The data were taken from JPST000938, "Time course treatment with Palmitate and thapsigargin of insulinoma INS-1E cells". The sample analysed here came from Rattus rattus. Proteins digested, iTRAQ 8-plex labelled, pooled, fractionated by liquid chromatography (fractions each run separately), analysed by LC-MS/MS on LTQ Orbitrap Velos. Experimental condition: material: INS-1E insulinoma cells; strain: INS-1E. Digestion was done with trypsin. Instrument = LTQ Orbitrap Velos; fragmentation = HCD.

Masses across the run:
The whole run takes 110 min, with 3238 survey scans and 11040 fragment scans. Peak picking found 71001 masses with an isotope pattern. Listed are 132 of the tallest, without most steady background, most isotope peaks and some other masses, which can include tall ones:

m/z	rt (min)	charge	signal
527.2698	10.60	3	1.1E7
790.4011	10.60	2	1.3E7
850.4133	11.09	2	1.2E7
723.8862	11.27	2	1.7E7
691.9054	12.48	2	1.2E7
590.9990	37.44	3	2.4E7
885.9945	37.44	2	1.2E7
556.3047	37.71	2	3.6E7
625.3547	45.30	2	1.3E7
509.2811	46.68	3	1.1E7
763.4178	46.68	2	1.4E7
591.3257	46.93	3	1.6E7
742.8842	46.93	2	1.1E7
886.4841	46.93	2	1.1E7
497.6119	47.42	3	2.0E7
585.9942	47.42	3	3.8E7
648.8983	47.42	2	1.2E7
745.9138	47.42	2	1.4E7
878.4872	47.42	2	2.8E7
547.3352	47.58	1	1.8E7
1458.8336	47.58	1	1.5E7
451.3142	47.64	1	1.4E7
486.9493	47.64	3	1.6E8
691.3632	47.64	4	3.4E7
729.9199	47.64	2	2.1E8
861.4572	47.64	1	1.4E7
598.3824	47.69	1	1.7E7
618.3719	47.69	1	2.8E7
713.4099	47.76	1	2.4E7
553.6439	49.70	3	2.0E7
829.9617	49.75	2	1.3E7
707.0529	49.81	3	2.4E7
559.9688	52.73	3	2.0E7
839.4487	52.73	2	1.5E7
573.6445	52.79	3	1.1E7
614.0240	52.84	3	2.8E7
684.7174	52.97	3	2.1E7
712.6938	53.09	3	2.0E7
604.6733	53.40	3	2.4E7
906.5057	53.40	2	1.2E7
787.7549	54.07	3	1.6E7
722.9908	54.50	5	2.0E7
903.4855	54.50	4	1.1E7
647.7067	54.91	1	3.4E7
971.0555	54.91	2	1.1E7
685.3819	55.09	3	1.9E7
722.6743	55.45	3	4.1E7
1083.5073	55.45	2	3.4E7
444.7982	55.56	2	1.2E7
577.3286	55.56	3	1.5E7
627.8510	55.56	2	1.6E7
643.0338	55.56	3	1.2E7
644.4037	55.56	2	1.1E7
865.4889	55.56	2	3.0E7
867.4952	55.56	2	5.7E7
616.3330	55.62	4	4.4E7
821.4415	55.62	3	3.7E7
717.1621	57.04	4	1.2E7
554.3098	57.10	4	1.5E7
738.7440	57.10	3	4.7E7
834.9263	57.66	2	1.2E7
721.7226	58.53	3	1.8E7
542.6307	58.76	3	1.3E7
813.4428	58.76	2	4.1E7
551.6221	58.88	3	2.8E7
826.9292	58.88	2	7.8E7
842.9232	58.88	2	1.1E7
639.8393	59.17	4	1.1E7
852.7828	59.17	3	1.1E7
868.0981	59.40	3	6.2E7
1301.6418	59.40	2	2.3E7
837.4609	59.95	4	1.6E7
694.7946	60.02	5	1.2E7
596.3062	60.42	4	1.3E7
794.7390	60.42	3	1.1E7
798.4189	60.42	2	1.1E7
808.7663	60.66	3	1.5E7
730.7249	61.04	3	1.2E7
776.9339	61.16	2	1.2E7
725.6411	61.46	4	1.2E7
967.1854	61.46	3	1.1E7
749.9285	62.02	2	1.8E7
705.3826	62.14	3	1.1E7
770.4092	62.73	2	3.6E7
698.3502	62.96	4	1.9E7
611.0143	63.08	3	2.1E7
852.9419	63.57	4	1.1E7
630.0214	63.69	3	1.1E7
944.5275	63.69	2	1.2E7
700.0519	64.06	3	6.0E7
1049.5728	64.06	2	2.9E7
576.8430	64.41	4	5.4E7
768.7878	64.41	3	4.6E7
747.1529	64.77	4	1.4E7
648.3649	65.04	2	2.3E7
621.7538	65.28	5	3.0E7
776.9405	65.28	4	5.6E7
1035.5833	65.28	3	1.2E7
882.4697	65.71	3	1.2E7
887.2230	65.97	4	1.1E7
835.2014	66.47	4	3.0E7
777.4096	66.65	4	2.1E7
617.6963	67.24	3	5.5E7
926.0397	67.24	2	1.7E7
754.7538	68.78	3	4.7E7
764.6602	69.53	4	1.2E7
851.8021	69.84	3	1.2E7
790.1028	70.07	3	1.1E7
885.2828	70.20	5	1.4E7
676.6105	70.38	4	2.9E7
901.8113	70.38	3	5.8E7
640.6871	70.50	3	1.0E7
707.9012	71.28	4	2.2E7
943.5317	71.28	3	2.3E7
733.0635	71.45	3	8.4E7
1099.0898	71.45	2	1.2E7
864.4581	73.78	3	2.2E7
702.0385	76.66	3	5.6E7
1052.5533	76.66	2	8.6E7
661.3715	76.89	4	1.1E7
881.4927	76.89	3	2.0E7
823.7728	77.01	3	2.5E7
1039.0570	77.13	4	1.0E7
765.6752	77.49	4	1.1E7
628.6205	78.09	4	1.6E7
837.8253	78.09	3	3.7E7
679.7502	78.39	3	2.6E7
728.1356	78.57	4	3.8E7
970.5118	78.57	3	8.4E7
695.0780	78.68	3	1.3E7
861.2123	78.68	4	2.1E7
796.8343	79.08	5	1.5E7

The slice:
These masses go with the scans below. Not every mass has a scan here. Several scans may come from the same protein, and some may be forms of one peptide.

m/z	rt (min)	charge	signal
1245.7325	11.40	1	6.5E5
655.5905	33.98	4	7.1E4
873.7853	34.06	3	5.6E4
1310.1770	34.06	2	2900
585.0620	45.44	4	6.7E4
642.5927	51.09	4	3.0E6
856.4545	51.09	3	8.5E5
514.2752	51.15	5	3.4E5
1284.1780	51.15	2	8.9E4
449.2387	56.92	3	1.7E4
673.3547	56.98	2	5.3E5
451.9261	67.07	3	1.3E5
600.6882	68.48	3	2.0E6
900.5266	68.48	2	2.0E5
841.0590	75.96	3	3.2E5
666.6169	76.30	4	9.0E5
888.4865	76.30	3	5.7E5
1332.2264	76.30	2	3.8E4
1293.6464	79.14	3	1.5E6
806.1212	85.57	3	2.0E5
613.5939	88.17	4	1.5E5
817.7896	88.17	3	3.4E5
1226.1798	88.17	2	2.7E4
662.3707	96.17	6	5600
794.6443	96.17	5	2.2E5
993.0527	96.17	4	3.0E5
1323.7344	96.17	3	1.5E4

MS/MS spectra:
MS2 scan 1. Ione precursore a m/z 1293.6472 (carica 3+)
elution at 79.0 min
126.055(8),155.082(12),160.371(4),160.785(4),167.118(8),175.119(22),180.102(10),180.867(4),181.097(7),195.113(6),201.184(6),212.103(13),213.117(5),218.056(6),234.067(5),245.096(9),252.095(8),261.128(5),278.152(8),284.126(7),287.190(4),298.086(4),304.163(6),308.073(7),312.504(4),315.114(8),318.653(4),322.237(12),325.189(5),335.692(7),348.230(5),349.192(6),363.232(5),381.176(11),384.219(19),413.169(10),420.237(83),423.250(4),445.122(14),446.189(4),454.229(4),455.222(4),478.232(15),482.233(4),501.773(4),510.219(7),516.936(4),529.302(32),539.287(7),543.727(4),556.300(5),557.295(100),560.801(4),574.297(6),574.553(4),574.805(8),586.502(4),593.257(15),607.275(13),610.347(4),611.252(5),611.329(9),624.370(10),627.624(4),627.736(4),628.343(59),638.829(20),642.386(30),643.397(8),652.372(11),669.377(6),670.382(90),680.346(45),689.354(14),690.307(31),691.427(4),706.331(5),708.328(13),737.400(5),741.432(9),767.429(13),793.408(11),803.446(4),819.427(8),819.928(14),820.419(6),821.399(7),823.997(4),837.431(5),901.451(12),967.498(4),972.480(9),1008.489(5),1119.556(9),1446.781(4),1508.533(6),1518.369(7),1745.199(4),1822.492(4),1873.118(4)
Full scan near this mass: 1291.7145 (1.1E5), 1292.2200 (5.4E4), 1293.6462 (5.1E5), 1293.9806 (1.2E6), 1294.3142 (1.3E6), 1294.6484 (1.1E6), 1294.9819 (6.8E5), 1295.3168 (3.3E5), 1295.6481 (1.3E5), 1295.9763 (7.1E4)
Fragment matches: y1 +R 175.119 | y2 +E 304.163 | y5 +PNL 628.343 | y6 +L 741.432 | y7 +C(cam) 901.451 | y8 +A 972.480 | y9 +F 1119.556 | y17++ 1008.489 | b1 +(itraq8)-D 420.237 | b2 +H 557.295 | b3 +L 670.382 | b3++ 335.692 | b4 +P 767.429 | b4++ 384.219 | b8++ 574.297 | b9++ +E 638.829 | b10++ +T 689.354 | y5-H2O 610.347 | y5-NH3 611.329 | y8-NH3++ 478.232 | b2-H2O 539.287 | b3-H2O 652.372 | b10-H2O++ 680.346 | b12-H2O++ 793.408 | a2 529.302 | a3 642.386 | PG internal 155.082 | PP-CO internal 167.118 | PP internal 195.113 | PN internal 212.103 | C(cam)G internal 218.056 | PM(ox) internal 245.096 | LM(ox) internal 261.128 | PGE internal 284.126 | M(ox)C(cam) internal 308.073 | C(cam)GP internal 315.114 | LPN internal 325.189 | PPGE internal 381.176 | PGEE internal 413.169 | PNLE internal 454.229 | PPGEE internal 510.219 | PPPGEE internal 607.275 | b8++ isotope 574.805 | a3 isotope 643.397
Top candidate: (itraq8)-DHLPPPGEETLILM(ox)C(cam)GPPPM(ox)IQFAC(cam)LPNLER
ID confidence: confident, 99%
Source protein: NADH-cytochrome b5 reductase 3 (Cyb5r3, P20070, Rattus norvegicus)

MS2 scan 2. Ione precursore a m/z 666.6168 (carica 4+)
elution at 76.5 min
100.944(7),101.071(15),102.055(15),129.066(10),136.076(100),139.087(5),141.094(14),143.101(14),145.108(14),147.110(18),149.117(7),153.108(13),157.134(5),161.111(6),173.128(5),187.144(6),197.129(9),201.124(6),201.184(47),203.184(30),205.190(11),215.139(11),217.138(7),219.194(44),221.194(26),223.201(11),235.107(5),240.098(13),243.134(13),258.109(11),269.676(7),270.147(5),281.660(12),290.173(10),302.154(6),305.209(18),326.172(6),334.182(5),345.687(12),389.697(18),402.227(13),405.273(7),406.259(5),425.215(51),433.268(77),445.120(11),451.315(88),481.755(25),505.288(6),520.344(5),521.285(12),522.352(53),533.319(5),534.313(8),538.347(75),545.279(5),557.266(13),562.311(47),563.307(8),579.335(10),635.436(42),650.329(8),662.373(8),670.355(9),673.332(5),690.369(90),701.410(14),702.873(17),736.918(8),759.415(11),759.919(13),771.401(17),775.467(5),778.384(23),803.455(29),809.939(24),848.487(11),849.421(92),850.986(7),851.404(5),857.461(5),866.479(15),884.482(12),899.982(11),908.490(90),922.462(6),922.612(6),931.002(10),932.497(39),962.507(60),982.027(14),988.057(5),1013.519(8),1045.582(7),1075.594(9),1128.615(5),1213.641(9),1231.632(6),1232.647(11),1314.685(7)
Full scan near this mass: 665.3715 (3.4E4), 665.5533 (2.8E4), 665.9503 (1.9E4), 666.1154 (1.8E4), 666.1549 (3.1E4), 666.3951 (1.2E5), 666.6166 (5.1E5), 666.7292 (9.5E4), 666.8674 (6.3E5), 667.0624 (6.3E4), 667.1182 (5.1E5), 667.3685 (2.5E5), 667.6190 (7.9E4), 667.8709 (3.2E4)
Fragment matches: y1 +K(itraq8) 451.315 | y2 +S 538.347 | y2++ 269.676 | y3 +Y 701.410 | y4 +F 848.487 | y9++ 702.873 | y10++ +L 759.415 | y11++ +T 809.939 | y12++ +L 866.479 | y13++ +E 931.002 | b1 +(itraq8)-Q 433.268 | b2 +E 562.311 | b3 +Q 690.369 | b4 +L 803.455 | b5 +E 932.497 | b6 +L 1045.582 | b10++ 736.918 | b12++ +VE 850.986 | b13++ +D 908.490 | b14++ +F 982.027 | y2-H2O 520.344 | b2-NH3 545.279 | b7-H2O 1128.615 | b13-NH3++ 899.982 | a1 405.273 | a2 534.313 | a4 775.467 | LT-CO internal 187.144 | LT-H2O internal 197.129 | LT internal 215.139 | EQ-H2O internal 240.098 | LE internal 243.134 | EQ internal 258.109 | imm. Q 101.071 | imm. E 102.055 | imm. Y 136.076 | tag ion 305.209 | b2 isotope 563.307 | y10++ isotope 759.919
Top candidate: (itraq8)-QEQLELTLGRVEDFYSK(itraq8)
ID confidence: confident, 99%
Source protein: Microtubule-actin cross-linking factor 1 (Macf1, D3ZHV2, Rattus norvegicus)

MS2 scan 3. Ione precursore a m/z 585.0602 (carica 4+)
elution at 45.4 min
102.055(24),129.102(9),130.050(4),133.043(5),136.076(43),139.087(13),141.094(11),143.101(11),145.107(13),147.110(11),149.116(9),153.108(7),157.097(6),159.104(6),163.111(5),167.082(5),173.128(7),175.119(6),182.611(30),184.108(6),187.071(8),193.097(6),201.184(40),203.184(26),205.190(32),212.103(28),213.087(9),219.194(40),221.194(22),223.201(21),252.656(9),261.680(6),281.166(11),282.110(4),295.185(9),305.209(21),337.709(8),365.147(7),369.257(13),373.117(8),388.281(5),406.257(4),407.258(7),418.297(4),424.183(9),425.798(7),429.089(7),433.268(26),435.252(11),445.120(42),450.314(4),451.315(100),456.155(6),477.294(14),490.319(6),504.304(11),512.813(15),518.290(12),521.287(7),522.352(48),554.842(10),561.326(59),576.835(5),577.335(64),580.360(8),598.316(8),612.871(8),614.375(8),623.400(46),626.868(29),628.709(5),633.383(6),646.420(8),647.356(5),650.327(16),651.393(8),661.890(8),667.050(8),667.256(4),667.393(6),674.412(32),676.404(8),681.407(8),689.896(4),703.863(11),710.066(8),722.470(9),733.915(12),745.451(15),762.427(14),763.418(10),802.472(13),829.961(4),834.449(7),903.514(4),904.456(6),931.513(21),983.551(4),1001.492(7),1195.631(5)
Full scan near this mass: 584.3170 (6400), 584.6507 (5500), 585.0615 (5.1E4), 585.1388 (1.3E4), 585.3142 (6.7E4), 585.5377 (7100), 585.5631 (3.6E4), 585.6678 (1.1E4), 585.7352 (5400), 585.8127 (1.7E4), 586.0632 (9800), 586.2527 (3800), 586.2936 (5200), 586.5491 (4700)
Fragment matches: y1 +K(itraq8) 451.315 | y2 +A 522.352 | y2++ 261.680 | y3 +T 623.400 | y4 +V 722.470 | y6 +C(cam)T 983.551 | y8 +PD 1195.631 | y8++ 598.316 | y10++ +PN 703.863 | b1 +(itraq8)-Q 433.268 | b2 +A 504.304 | b3 +G 561.326 | b4 +L 674.412 | b5 +A 745.451 | b6 +G 802.472 | b7 +E 931.513 | a4 646.420 | a7 903.514 | PDC(cam) internal 373.117 | PNPD internal 424.183 | imm. E 102.055 | imm. C(cam) 133.043 | tag ion 305.209
Top candidate: (itraq8)-QAGLAGEPNPDC(cam)TVTAK(itraq8)
ID confidence: confident, 99%
Source protein: Adenosine 5'-monophosphoramidase HINT3 (Hint3, Q8K3P7, Rattus norvegicus)

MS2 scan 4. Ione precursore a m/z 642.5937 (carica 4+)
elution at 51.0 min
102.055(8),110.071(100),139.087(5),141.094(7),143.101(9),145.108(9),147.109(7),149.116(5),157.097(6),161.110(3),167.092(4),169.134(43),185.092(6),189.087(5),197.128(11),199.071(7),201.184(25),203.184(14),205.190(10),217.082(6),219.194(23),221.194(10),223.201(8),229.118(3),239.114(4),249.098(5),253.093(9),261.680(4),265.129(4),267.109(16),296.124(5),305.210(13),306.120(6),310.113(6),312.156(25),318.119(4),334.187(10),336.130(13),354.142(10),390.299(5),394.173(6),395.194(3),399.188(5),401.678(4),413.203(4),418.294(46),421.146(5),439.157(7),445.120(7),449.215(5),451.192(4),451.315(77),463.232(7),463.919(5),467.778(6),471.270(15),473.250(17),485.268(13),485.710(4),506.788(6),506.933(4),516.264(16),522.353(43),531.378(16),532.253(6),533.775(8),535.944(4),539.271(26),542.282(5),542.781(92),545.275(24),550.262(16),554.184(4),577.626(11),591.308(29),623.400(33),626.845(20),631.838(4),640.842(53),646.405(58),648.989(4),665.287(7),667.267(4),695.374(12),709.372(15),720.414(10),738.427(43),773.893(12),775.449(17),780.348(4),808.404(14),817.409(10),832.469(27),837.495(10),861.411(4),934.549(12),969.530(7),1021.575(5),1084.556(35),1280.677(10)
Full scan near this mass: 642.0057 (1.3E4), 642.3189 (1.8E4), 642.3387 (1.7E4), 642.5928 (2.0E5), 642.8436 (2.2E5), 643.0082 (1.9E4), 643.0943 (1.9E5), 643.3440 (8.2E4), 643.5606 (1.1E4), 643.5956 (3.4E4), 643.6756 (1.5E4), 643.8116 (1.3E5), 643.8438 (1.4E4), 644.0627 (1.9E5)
Fragment matches: y1 +K(itraq8) 451.315 | y2 +A 522.353 | y2++ 261.680 | y3 +T 623.400 | y4 +D 738.427 | y5 +V 837.495 | y6 +P 934.549 | y6++ 467.778 | y7 +S 1021.575 | b1 +(itraq8)-L 418.294 | b2 +L 531.378 | b3 +D 646.405 | b4 +E 775.449 | b5 +G 832.469 | b6 +H 969.530 | b6++ 485.268 | b7 +D 1084.556 | b7++ 542.781 | b8++ +P 591.308 | b9 +V 1280.677 | b9++ 640.842 | b10++ +H 709.372 | b10+++ 473.250 | b11++ +E 773.893 | b11+++ 516.264 | b12++ +S 817.409 | b12+++ 545.275 | b13+++ +P 577.626 | b15+++ +VD 648.989 | y4-H2O 720.414 | b7-H2O++ 533.775 | b9-H2O++ 631.838 | b12-H2O++ 808.404 | a1 390.299 | SP-CO internal 157.097 | PV-CO internal 169.134 | SP internal 185.092 | ES-CO internal 189.087 | PV internal 197.128 | ES-H2O internal 199.071 | ES internal 217.082 | LD internal 229.118 | HE-CO internal 239.114 | HE-H2O internal 249.098 | HD internal 253.093 | HE internal 267.109 | GHD internal 310.113 | DPV internal 312.156 | PVH internal 334.187 | HES-H2O internal 336.130 | HES internal 354.142 | SPVD internal 399.188 | ESPV internal 413.203 | DEGH internal 439.157 | HDPV internal 449.215 | HESP internal 451.192 | PVHE internal 463.232 | PVHES internal 550.262 | imm. E 102.055 | imm. H 110.071 | tag ion 305.210
Top candidate: (itraq8)-LLDEGHDPVHESPVDTAK(itraq8)
ID confidence: confident, 99%
Source protein: Secretogranin-1 (Chgb, O35314, Rattus norvegicus)

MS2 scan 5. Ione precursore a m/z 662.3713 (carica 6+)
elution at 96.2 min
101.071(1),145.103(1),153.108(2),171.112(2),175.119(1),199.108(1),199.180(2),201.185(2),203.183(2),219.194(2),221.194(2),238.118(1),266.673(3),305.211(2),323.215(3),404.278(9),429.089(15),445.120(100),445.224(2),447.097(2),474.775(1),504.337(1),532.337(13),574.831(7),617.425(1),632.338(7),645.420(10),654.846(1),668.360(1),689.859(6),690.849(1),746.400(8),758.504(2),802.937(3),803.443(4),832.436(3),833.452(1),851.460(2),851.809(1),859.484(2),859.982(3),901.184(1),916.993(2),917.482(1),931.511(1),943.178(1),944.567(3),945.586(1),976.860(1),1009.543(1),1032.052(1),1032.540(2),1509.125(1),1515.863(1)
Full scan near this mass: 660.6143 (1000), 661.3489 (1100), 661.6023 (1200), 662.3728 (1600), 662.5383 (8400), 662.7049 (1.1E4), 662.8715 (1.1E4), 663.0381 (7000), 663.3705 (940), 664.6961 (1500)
Fragment matches: y1 +R 175.119 | y8++ 474.775 | y10++ +SL 574.831 | y11++ +D 632.338 | y12++ +D 689.859 | y13++ +L 746.400 | y14++ +L 802.937 | y15++ +L 859.484 | y16++ +D 916.993 | y18++ +ET 1032.052 | y19+++ +K(itraq8) 832.436 | y20+++ +G 851.460 | y23+++ +GAF 943.178 | y24+++ +T 976.860 | b1 +(itraq8)-V 404.278 | b2 +Q 532.337 | b3 +L 645.420 | b4 +L 758.504 | b6 +AD 944.567 | y8-NH3 931.511 | a2 504.337 | a3 617.425 | imm. Q 101.071 | tag ion 305.211 | y14++ isotope 803.443 | y20+++ isotope 851.809 | y15++ isotope 859.982 | y16++ isotope 917.482 | b6 isotope 945.586 | y18++ isotope 1032.540
Top candidate: (itraq8)-VQLLADPTGAFGK(itraq8)ETDLLLDDSLVSLFGNRR
ID confidence: confident, 99%
Source protein: Peroxiredoxin-5, mitochondrial (Prdx5, Q9R063, Rattus norvegicus)

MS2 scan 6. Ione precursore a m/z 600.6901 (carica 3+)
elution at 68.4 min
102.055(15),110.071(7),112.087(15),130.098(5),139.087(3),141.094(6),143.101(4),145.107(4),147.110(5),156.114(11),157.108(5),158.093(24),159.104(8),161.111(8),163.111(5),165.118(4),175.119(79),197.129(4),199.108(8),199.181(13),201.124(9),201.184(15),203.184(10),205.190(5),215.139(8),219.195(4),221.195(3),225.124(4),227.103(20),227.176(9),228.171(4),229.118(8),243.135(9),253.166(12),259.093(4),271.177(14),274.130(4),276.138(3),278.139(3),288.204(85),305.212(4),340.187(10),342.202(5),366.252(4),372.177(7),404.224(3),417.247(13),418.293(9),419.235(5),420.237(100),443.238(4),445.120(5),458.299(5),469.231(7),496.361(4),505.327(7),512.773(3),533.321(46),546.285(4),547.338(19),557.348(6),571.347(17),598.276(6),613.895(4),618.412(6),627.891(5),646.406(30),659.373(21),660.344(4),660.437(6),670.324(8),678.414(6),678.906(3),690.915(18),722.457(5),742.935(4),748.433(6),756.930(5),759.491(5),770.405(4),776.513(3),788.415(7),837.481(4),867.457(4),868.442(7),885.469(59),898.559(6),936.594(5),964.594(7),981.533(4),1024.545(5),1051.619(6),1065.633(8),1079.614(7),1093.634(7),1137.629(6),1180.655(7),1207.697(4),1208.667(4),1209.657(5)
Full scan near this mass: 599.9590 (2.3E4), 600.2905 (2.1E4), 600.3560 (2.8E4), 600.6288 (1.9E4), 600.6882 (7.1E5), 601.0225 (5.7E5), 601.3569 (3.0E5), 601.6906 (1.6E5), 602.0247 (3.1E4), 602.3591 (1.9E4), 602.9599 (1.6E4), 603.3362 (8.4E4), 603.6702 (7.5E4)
Fragment matches: y1 +R 175.119 | y2 +L 288.204 | y3 +E 417.247 | y4 +E 546.285 | y5 +L 659.373 | y6 +E 788.415 | y7 +P 885.469 | y7++ 443.238 | y11++ 690.915 | b1 +(itraq8)-D 420.237 | b2 +I 533.321 | b3 +L 646.406 | b4 +L 759.491 | b5++ +R 458.299 | b7++ +PE 571.347 | b8++ +L 627.891 | b10++ +EE 756.930 | y1-H2O 157.108 | y1-NH3 158.093 | y2-NH3 271.177 | y6-H2O 770.405 | y7-H2O 867.457 | y7-NH3 868.442 | y8-NH3 1024.545 | y8-NH3++ 512.773 | y9-NH3 1137.629 | b5-NH3 898.559 | a2 505.327 | a3 618.412 | PE-CO internal 199.108 | IL-CO internal 199.181 | EL-CO internal 215.139 | EL-H2O internal 225.124 | PE internal 227.103 | IL internal 227.176 | EL internal 243.135 | EE internal 259.093 | PEL internal 340.187 | ELE internal 372.177 | PELE internal 469.231 | ILLR internal 496.361 | PELEE internal 598.276 | imm. E 102.055 | imm. R-NH3 112.087 | tag ion 305.212
Top candidate: (itraq8)-DILLRPELEELR
ID confidence: confident, 99%
Source protein: NADH-cytochrome b5 reductase 3 (Cyb5r3, P20070, Rattus norvegicus)

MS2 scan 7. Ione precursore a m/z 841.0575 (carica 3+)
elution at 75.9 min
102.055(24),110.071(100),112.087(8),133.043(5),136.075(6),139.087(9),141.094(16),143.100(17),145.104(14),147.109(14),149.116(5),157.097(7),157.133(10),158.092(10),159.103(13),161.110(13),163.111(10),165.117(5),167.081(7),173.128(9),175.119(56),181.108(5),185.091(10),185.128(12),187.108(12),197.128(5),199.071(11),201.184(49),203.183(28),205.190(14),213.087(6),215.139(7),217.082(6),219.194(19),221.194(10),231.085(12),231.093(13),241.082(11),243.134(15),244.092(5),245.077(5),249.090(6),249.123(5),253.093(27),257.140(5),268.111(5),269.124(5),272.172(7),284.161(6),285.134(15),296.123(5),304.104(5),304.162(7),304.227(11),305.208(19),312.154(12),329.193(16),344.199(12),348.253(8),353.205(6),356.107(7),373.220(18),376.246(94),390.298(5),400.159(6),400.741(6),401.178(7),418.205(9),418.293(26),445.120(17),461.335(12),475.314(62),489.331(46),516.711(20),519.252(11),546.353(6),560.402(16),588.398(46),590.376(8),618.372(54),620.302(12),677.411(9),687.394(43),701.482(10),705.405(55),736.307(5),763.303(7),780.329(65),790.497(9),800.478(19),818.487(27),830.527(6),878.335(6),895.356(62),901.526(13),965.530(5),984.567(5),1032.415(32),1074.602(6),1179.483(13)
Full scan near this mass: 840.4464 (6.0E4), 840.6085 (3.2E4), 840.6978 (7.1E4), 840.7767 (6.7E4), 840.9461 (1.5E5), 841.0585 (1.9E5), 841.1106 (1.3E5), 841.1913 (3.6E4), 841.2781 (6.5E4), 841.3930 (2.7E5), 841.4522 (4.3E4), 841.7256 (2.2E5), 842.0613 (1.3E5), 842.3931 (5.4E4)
Fragment matches: y1 +R 175.119 | y2 +E 304.162 | y3 +N 418.205 | y4 +T 519.252 | y5 +T 620.302 | y6 +C(cam) 780.329 | y7 +D 895.356 | y8 +H 1032.415 | y8++ 516.711 | y9 +F 1179.483 | b1 +(itraq8)-A 376.246 | b2 +L 489.331 | b3 +E 618.372 | b4 +S 705.405 | b5 +L 818.487 | b6 +M(ox) 965.530 | y1-NH3 158.092 | y3-NH3 401.178 | y6-NH3 763.303 | y7-NH3 878.335 | b4-H2O 687.394 | b5-H2O 800.478 | b6-CH4SO 901.526 | a1 348.253 | a2 461.335 | a3 590.376 | a4 677.411 | a5 790.497 | ES-H2O internal 199.071 | TE-H2O internal 213.087 | LE-CO internal 215.139 | ES internal 217.082 | TE internal 231.093 | LE internal 243.134 | NE internal 244.092 | M(ox)T internal 249.090 | HD internal 253.093 | FH-CO internal 257.140 | FH internal 285.134 | FHD internal 400.159 | imm. E 102.055 | imm. H 110.071 | imm. R-NH3 112.087 | imm. C(cam) 133.043 | tag ion 305.208
Top candidate: (itraq8)-ALESLM(ox)TEFFHDC(cam)TTNER
ID confidence: confident, 99%
Source protein: Exportin-6 (Xpo6, A6I931, Rattus norvegicus)

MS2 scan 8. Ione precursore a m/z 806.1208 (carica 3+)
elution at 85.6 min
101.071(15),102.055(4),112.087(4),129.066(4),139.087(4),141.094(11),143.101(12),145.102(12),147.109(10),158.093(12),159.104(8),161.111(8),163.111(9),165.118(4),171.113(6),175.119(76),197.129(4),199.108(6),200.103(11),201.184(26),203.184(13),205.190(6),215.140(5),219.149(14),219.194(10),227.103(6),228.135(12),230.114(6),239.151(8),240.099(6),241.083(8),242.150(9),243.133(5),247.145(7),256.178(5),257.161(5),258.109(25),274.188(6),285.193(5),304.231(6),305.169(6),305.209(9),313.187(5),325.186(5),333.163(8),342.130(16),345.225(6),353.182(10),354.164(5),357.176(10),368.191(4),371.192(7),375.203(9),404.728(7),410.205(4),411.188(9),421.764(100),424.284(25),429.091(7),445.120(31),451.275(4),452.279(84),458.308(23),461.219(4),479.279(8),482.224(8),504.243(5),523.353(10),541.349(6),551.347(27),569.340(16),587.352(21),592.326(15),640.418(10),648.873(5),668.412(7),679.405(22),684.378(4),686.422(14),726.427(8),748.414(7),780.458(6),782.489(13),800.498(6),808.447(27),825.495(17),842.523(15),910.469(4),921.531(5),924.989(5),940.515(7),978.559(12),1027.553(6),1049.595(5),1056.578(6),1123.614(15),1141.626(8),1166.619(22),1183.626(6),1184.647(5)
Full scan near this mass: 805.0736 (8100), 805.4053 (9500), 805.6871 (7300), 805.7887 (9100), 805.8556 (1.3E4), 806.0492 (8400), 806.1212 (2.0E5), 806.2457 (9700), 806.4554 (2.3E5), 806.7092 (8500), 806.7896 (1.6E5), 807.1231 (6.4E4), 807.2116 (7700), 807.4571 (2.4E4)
Fragment matches: y1 +R 175.119 | y2 +V 274.188 | y3 +A 345.225 | y4 +L 458.308 | y5 +E 587.352 | y7 +VR 842.523 | y7++ 421.764 | y8++ +D 479.279 | y10++ +PE 592.326 | y11++ +L 648.873 | y12++ +A 684.378 | y14++ +GA 748.414 | b1 +(itraq8)-F 452.279 | b2 +V 551.347 | b3 +Q 679.405 | b4 +E 808.447 | b5 +L 921.531 | b6 +G 978.559 | b7 +A 1049.595 | y1-NH3 158.093 | y2-H2O 256.178 | y2-NH3 257.161 | y5-H2O 569.340 | y6-NH3 726.427 | y7-NH3 825.495 | y8-NH3 940.515 | y10-NH3 1166.619 | y17-NH3++ 924.989 | b16-H2O++ 1027.553 | a1 424.284 | a2 523.353 | a4 780.458 | GA internal 129.066 | LG internal 171.113 | PE-CO internal 199.108 | GAA internal 200.103 | EL-CO internal 215.140 | PE internal 227.103 | VQ internal 228.135 | QE-CO internal 230.114 | QE-H2O internal 240.099 | LGA internal 242.150 | EL internal 243.133 | QE internal 258.109 | LGAA internal 313.187 | PED internal 342.130 | QEL-H2O internal 353.182 | VQE internal 357.176 | QEL internal 371.192 | imm. Q 101.071 | imm. E 102.055 | imm. R-NH3 112.087 | tag ion 305.209
Top candidate: (itraq8)-FVQELGAALPEDVRELAVR
ID confidence: confident, 99%
Source protein: Similar to DC8/DC31 protein (Predicted), isoform CRA_b (Nsl1, A6JGY4, Rattus norvegicus)

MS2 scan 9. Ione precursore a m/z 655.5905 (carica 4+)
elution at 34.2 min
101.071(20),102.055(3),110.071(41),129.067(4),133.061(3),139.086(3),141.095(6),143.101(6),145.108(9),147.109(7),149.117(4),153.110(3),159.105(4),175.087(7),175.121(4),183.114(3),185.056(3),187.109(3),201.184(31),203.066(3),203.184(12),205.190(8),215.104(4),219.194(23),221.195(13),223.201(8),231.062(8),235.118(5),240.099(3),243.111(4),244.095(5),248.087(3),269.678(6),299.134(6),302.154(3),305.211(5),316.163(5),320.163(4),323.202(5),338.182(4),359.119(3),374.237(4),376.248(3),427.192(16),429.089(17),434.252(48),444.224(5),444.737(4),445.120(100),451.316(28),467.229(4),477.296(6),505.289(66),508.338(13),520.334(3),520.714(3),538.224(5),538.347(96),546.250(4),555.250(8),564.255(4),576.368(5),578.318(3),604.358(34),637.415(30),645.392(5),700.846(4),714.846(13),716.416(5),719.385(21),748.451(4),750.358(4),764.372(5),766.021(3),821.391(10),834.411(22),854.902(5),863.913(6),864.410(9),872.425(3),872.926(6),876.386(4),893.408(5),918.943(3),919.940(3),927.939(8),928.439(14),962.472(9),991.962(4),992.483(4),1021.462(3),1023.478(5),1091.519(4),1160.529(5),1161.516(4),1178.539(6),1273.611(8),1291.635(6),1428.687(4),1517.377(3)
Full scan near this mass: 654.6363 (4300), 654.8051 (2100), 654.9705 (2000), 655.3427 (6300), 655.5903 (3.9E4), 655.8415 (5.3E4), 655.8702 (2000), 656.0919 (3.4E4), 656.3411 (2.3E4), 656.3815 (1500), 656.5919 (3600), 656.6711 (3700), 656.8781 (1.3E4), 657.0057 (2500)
Fragment matches: y1 +K(itraq8) 451.316 | y2 +S 538.347 | y2++ 269.678 | y3 +V 637.415 | b1 +(itraq8)-E 434.252 | b2 +A 505.289 | b3 +V 604.358 | b4 +D 719.385 | b5 +D 834.411 | b6 +Q 962.472 | b7 +E 1091.519 | b8 +S 1178.539 | b9 +L 1291.635 | b10 +H 1428.687 | b10++ 714.846 | b13++ +PSN 863.913 | b14++ +Q 927.939 | b15++ +Q 991.962 | y2-H2O 520.334 | y4-NH3 748.451 | y4-H2O++ 374.237 | b8-H2O 1160.529 | b8-NH3 1161.516 | b9-H2O 1273.611 | b13-H2O++ 854.902 | b14-H2O++ 918.943 | a2 477.296 | a3 576.368 | VS internal 187.109 | DD-CO internal 203.066 | VD internal 215.104 | DD internal 231.062 | HP internal 235.118 | NQ internal 243.111 | DQ internal 244.095 | PSN internal 299.134 | SLH internal 338.182 | DDQ internal 359.119 | PSNQ internal 427.192 | ESLH internal 467.229 | PSNQQ internal 555.250 | imm. Q 101.071 | imm. E 102.055 | imm. H 110.071 | tag ion 305.211 | b13++ isotope 864.410 | b14++ isotope 928.439
Top candidate: (itraq8)-EAVDDQESLHPSNQQVSK(itraq8)
ID confidence: confident, 99%
Source protein: Secretogranin-1 (Chgb, O35314, Rattus norvegicus)

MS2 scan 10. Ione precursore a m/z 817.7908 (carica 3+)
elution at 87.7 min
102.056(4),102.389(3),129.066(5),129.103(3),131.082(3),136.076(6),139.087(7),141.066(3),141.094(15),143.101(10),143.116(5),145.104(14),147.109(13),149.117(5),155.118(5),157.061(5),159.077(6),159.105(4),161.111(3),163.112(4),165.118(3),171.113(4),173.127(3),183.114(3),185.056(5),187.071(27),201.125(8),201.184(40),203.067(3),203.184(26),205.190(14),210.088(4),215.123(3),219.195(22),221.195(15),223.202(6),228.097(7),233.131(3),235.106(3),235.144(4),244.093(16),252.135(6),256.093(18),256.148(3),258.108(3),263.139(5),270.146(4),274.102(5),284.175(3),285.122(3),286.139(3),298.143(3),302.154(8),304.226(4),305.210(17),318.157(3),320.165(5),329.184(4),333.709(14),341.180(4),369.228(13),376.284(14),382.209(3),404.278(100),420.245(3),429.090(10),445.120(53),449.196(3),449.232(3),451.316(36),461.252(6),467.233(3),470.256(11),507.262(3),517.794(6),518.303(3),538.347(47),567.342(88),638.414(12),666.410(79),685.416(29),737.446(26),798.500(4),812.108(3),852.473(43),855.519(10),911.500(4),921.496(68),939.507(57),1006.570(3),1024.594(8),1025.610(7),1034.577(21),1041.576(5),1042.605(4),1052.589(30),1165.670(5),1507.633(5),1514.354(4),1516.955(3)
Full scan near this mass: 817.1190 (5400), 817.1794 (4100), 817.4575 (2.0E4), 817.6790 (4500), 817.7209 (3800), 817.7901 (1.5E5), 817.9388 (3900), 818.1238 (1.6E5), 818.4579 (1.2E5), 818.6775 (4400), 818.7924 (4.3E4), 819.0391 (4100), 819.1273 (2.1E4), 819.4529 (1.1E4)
Fragment matches: y1 +K(itraq8) 451.316 | y2 +S 538.347 | y3 +F 685.416 | y4 +L 798.500 | y5 +G 855.519 | y7 +GE 1041.576 | b1 +(itraq8)-V 404.278 | b2 +Y 567.342 | b3 +V 666.410 | b4 +A 737.446 | b5 +D 852.473 | b6 +S 939.507 | b7 +L 1052.589 | b8 +I 1165.670 | b6-H2O 921.496 | b7-H2O 1034.577 | a1 376.284 | a3 638.414 | a6 911.500 | a7 1024.594 | parent-NH3+++ 812.108 | AG internal 129.066 | SA-CO internal 131.082 | SA-H2O internal 141.066 | VA-CO internal 143.116 | SA internal 159.077 | VA internal 171.113 | SL-CO internal 173.127 | SL-H2O internal 183.114 | DS-H2O internal 185.056 | AD internal 187.071 | SL internal 201.125 | DS internal 203.067 | FS internal 235.106 | YV-CO internal 235.144 | GEG internal 244.093 | ADS-H2O internal 256.093 | AGE internal 258.108 | YV internal 263.139 | ADS internal 274.102 | VAD internal 286.139 | YVAD internal 449.196 | imm. E 102.056 | imm. Y 136.076 | tag ion 305.210 | a7 isotope 1025.610
Top candidate: (itraq8)-VYVADSLISSAGEGLFSK(itraq8)
ID confidence: confident, 99%
Source protein: Histone-lysine N-methyltransferase SETD7 (Setd7, A0A8I6A0F7, Rattus norvegicus)

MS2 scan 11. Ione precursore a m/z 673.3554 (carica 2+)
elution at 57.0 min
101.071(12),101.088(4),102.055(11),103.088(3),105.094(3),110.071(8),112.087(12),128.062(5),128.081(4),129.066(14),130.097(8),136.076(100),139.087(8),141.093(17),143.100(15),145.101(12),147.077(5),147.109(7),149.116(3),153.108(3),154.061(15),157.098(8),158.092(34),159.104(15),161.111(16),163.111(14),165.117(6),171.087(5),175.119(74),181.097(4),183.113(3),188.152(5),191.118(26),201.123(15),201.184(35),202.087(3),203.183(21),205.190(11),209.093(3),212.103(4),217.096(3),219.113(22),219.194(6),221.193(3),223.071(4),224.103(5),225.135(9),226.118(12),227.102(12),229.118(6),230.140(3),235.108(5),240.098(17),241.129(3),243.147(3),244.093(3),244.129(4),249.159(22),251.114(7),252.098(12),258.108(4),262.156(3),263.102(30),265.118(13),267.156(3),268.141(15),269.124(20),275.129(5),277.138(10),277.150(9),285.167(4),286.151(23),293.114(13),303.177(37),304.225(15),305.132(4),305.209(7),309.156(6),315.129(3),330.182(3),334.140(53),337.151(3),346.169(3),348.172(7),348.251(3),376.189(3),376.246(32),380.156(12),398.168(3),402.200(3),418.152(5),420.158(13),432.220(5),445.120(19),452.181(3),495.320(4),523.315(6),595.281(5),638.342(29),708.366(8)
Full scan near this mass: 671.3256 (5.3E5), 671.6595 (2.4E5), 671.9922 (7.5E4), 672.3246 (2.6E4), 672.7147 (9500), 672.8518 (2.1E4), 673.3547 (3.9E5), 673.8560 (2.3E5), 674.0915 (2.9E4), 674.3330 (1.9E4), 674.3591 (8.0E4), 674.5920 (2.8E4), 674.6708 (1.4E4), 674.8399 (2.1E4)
Fragment matches: y1 +R 175.119 | y2 +Q 303.177 | y3 +E 432.220 | y4 +Y 595.281 | y5 +L 708.366 | b1 +(itraq8)-A 376.246 | b2 +F 523.315 | b3 +D 638.342 | y1-NH3 158.092 | y2-H2O 285.167 | y2-NH3 286.151 | y5-NH3++ 346.169 | a1 348.251 | a2 495.320 | FDL internal 376.189 | imm. Q 101.071 | imm. E 102.055 | imm. R-NH3 112.087 | imm. Y 136.076 | tag ion 305.209
Top candidate: (itraq8)-AFDLYEQR
ID confidence: confident, 99%
Source protein: Tousled-like kinase 1 (Tlk1, A0A096MJL4, Rattus norvegicus)

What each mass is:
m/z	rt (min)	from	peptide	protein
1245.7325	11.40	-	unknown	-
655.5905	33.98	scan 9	(itraq8)-EAVDDQESLHPSNQQVSK(itraq8)	Chgb
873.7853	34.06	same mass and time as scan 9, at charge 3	(itraq8)-EAVDDQESLHPSNQQVSK(itraq8)	Chgb
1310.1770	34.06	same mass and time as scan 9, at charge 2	(itraq8)-EAVDDQESLHPSNQQVSK(itraq8)	Chgb
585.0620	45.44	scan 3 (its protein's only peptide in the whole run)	(itraq8)-QAGLAGEPNPDC(cam)TVTAK(itraq8)	Hint3 (rests on one peptide)
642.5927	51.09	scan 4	(itraq8)-LLDEGHDPVHESPVDTAK(itraq8)	Chgb
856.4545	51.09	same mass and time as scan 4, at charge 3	(itraq8)-LLDEGHDPVHESPVDTAK(itraq8)	Chgb
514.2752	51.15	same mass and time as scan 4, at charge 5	(itraq8)-LLDEGHDPVHESPVDTAK(itraq8)	Chgb
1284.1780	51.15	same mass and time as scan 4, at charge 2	(itraq8)-LLDEGHDPVHESPVDTAK(itraq8)	Chgb
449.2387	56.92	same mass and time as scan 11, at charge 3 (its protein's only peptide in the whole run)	(itraq8)-AFDLYEQR	Tlk1 (rests on one peptide)
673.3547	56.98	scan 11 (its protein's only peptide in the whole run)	(itraq8)-AFDLYEQR	Tlk1 (rests on one peptide)
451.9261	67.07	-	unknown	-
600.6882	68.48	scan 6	(itraq8)-DILLRPELEELR	Cyb5r3
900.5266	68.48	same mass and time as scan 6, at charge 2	(itraq8)-DILLRPELEELR	Cyb5r3
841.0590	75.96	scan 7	(itraq8)-ALESLM(ox)TEFFHDC(cam)TTNER	Xpo6
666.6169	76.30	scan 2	(itraq8)-QEQLELTLGRVEDFYSK(itraq8)	Macf1
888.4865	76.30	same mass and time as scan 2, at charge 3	(itraq8)-QEQLELTLGRVEDFYSK(itraq8)	Macf1
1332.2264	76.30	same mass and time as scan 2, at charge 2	(itraq8)-QEQLELTLGRVEDFYSK(itraq8)	Macf1
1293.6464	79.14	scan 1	(itraq8)-DHLPPPGEETLILM(ox)C(cam)GPPPM(ox)IQFAC(cam)LPNLER	Cyb5r3
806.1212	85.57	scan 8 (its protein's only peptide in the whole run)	(itraq8)-FVQELGAALPEDVRELAVR	Nsl1 (rests on one peptide)
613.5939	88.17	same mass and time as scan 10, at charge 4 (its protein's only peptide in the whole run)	(itraq8)-VYVADSLISSAGEGLFSK(itraq8)	Setd7 (rests on one peptide)
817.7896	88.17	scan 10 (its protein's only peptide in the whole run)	(itraq8)-VYVADSLISSAGEGLFSK(itraq8)	Setd7 (rests on one peptide)
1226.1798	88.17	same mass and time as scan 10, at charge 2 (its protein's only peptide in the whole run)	(itraq8)-VYVADSLISSAGEGLFSK(itraq8)	Setd7 (rests on one peptide)
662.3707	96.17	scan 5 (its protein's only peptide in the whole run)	(itraq8)-VQLLADPTGAFGK(itraq8)ETDLLLDDSLVSLFGNRR	Prdx5 (rests on one peptide)
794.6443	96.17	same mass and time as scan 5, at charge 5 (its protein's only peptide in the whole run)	(itraq8)-VQLLADPTGAFGK(itraq8)ETDLLLDDSLVSLFGNRR	Prdx5 (rests on one peptide)
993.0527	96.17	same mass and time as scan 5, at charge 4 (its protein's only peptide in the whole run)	(itraq8)-VQLLADPTGAFGK(itraq8)ETDLLLDDSLVSLFGNRR	Prdx5 (rests on one peptide)
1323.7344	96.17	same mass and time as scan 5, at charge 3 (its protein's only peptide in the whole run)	(itraq8)-VQLLADPTGAFGK(itraq8)ETDLLLDDSLVSLFGNRR	Prdx5 (rests on one peptide)

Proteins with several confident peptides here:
- Scans 1 and 6: 2 peptides of NADH-cytochrome b5 reductase 3 (Cyb5r3, P20070, Rattus norvegicus). These scans cover residues 215-226 and 260-290 of its 301 residues.
- Scans 4 and 9: 2 peptides of Secretogranin-1 (Chgb, O35314, Rattus norvegicus). These scans cover residues 131-148 and 435-452 of its 675 residues.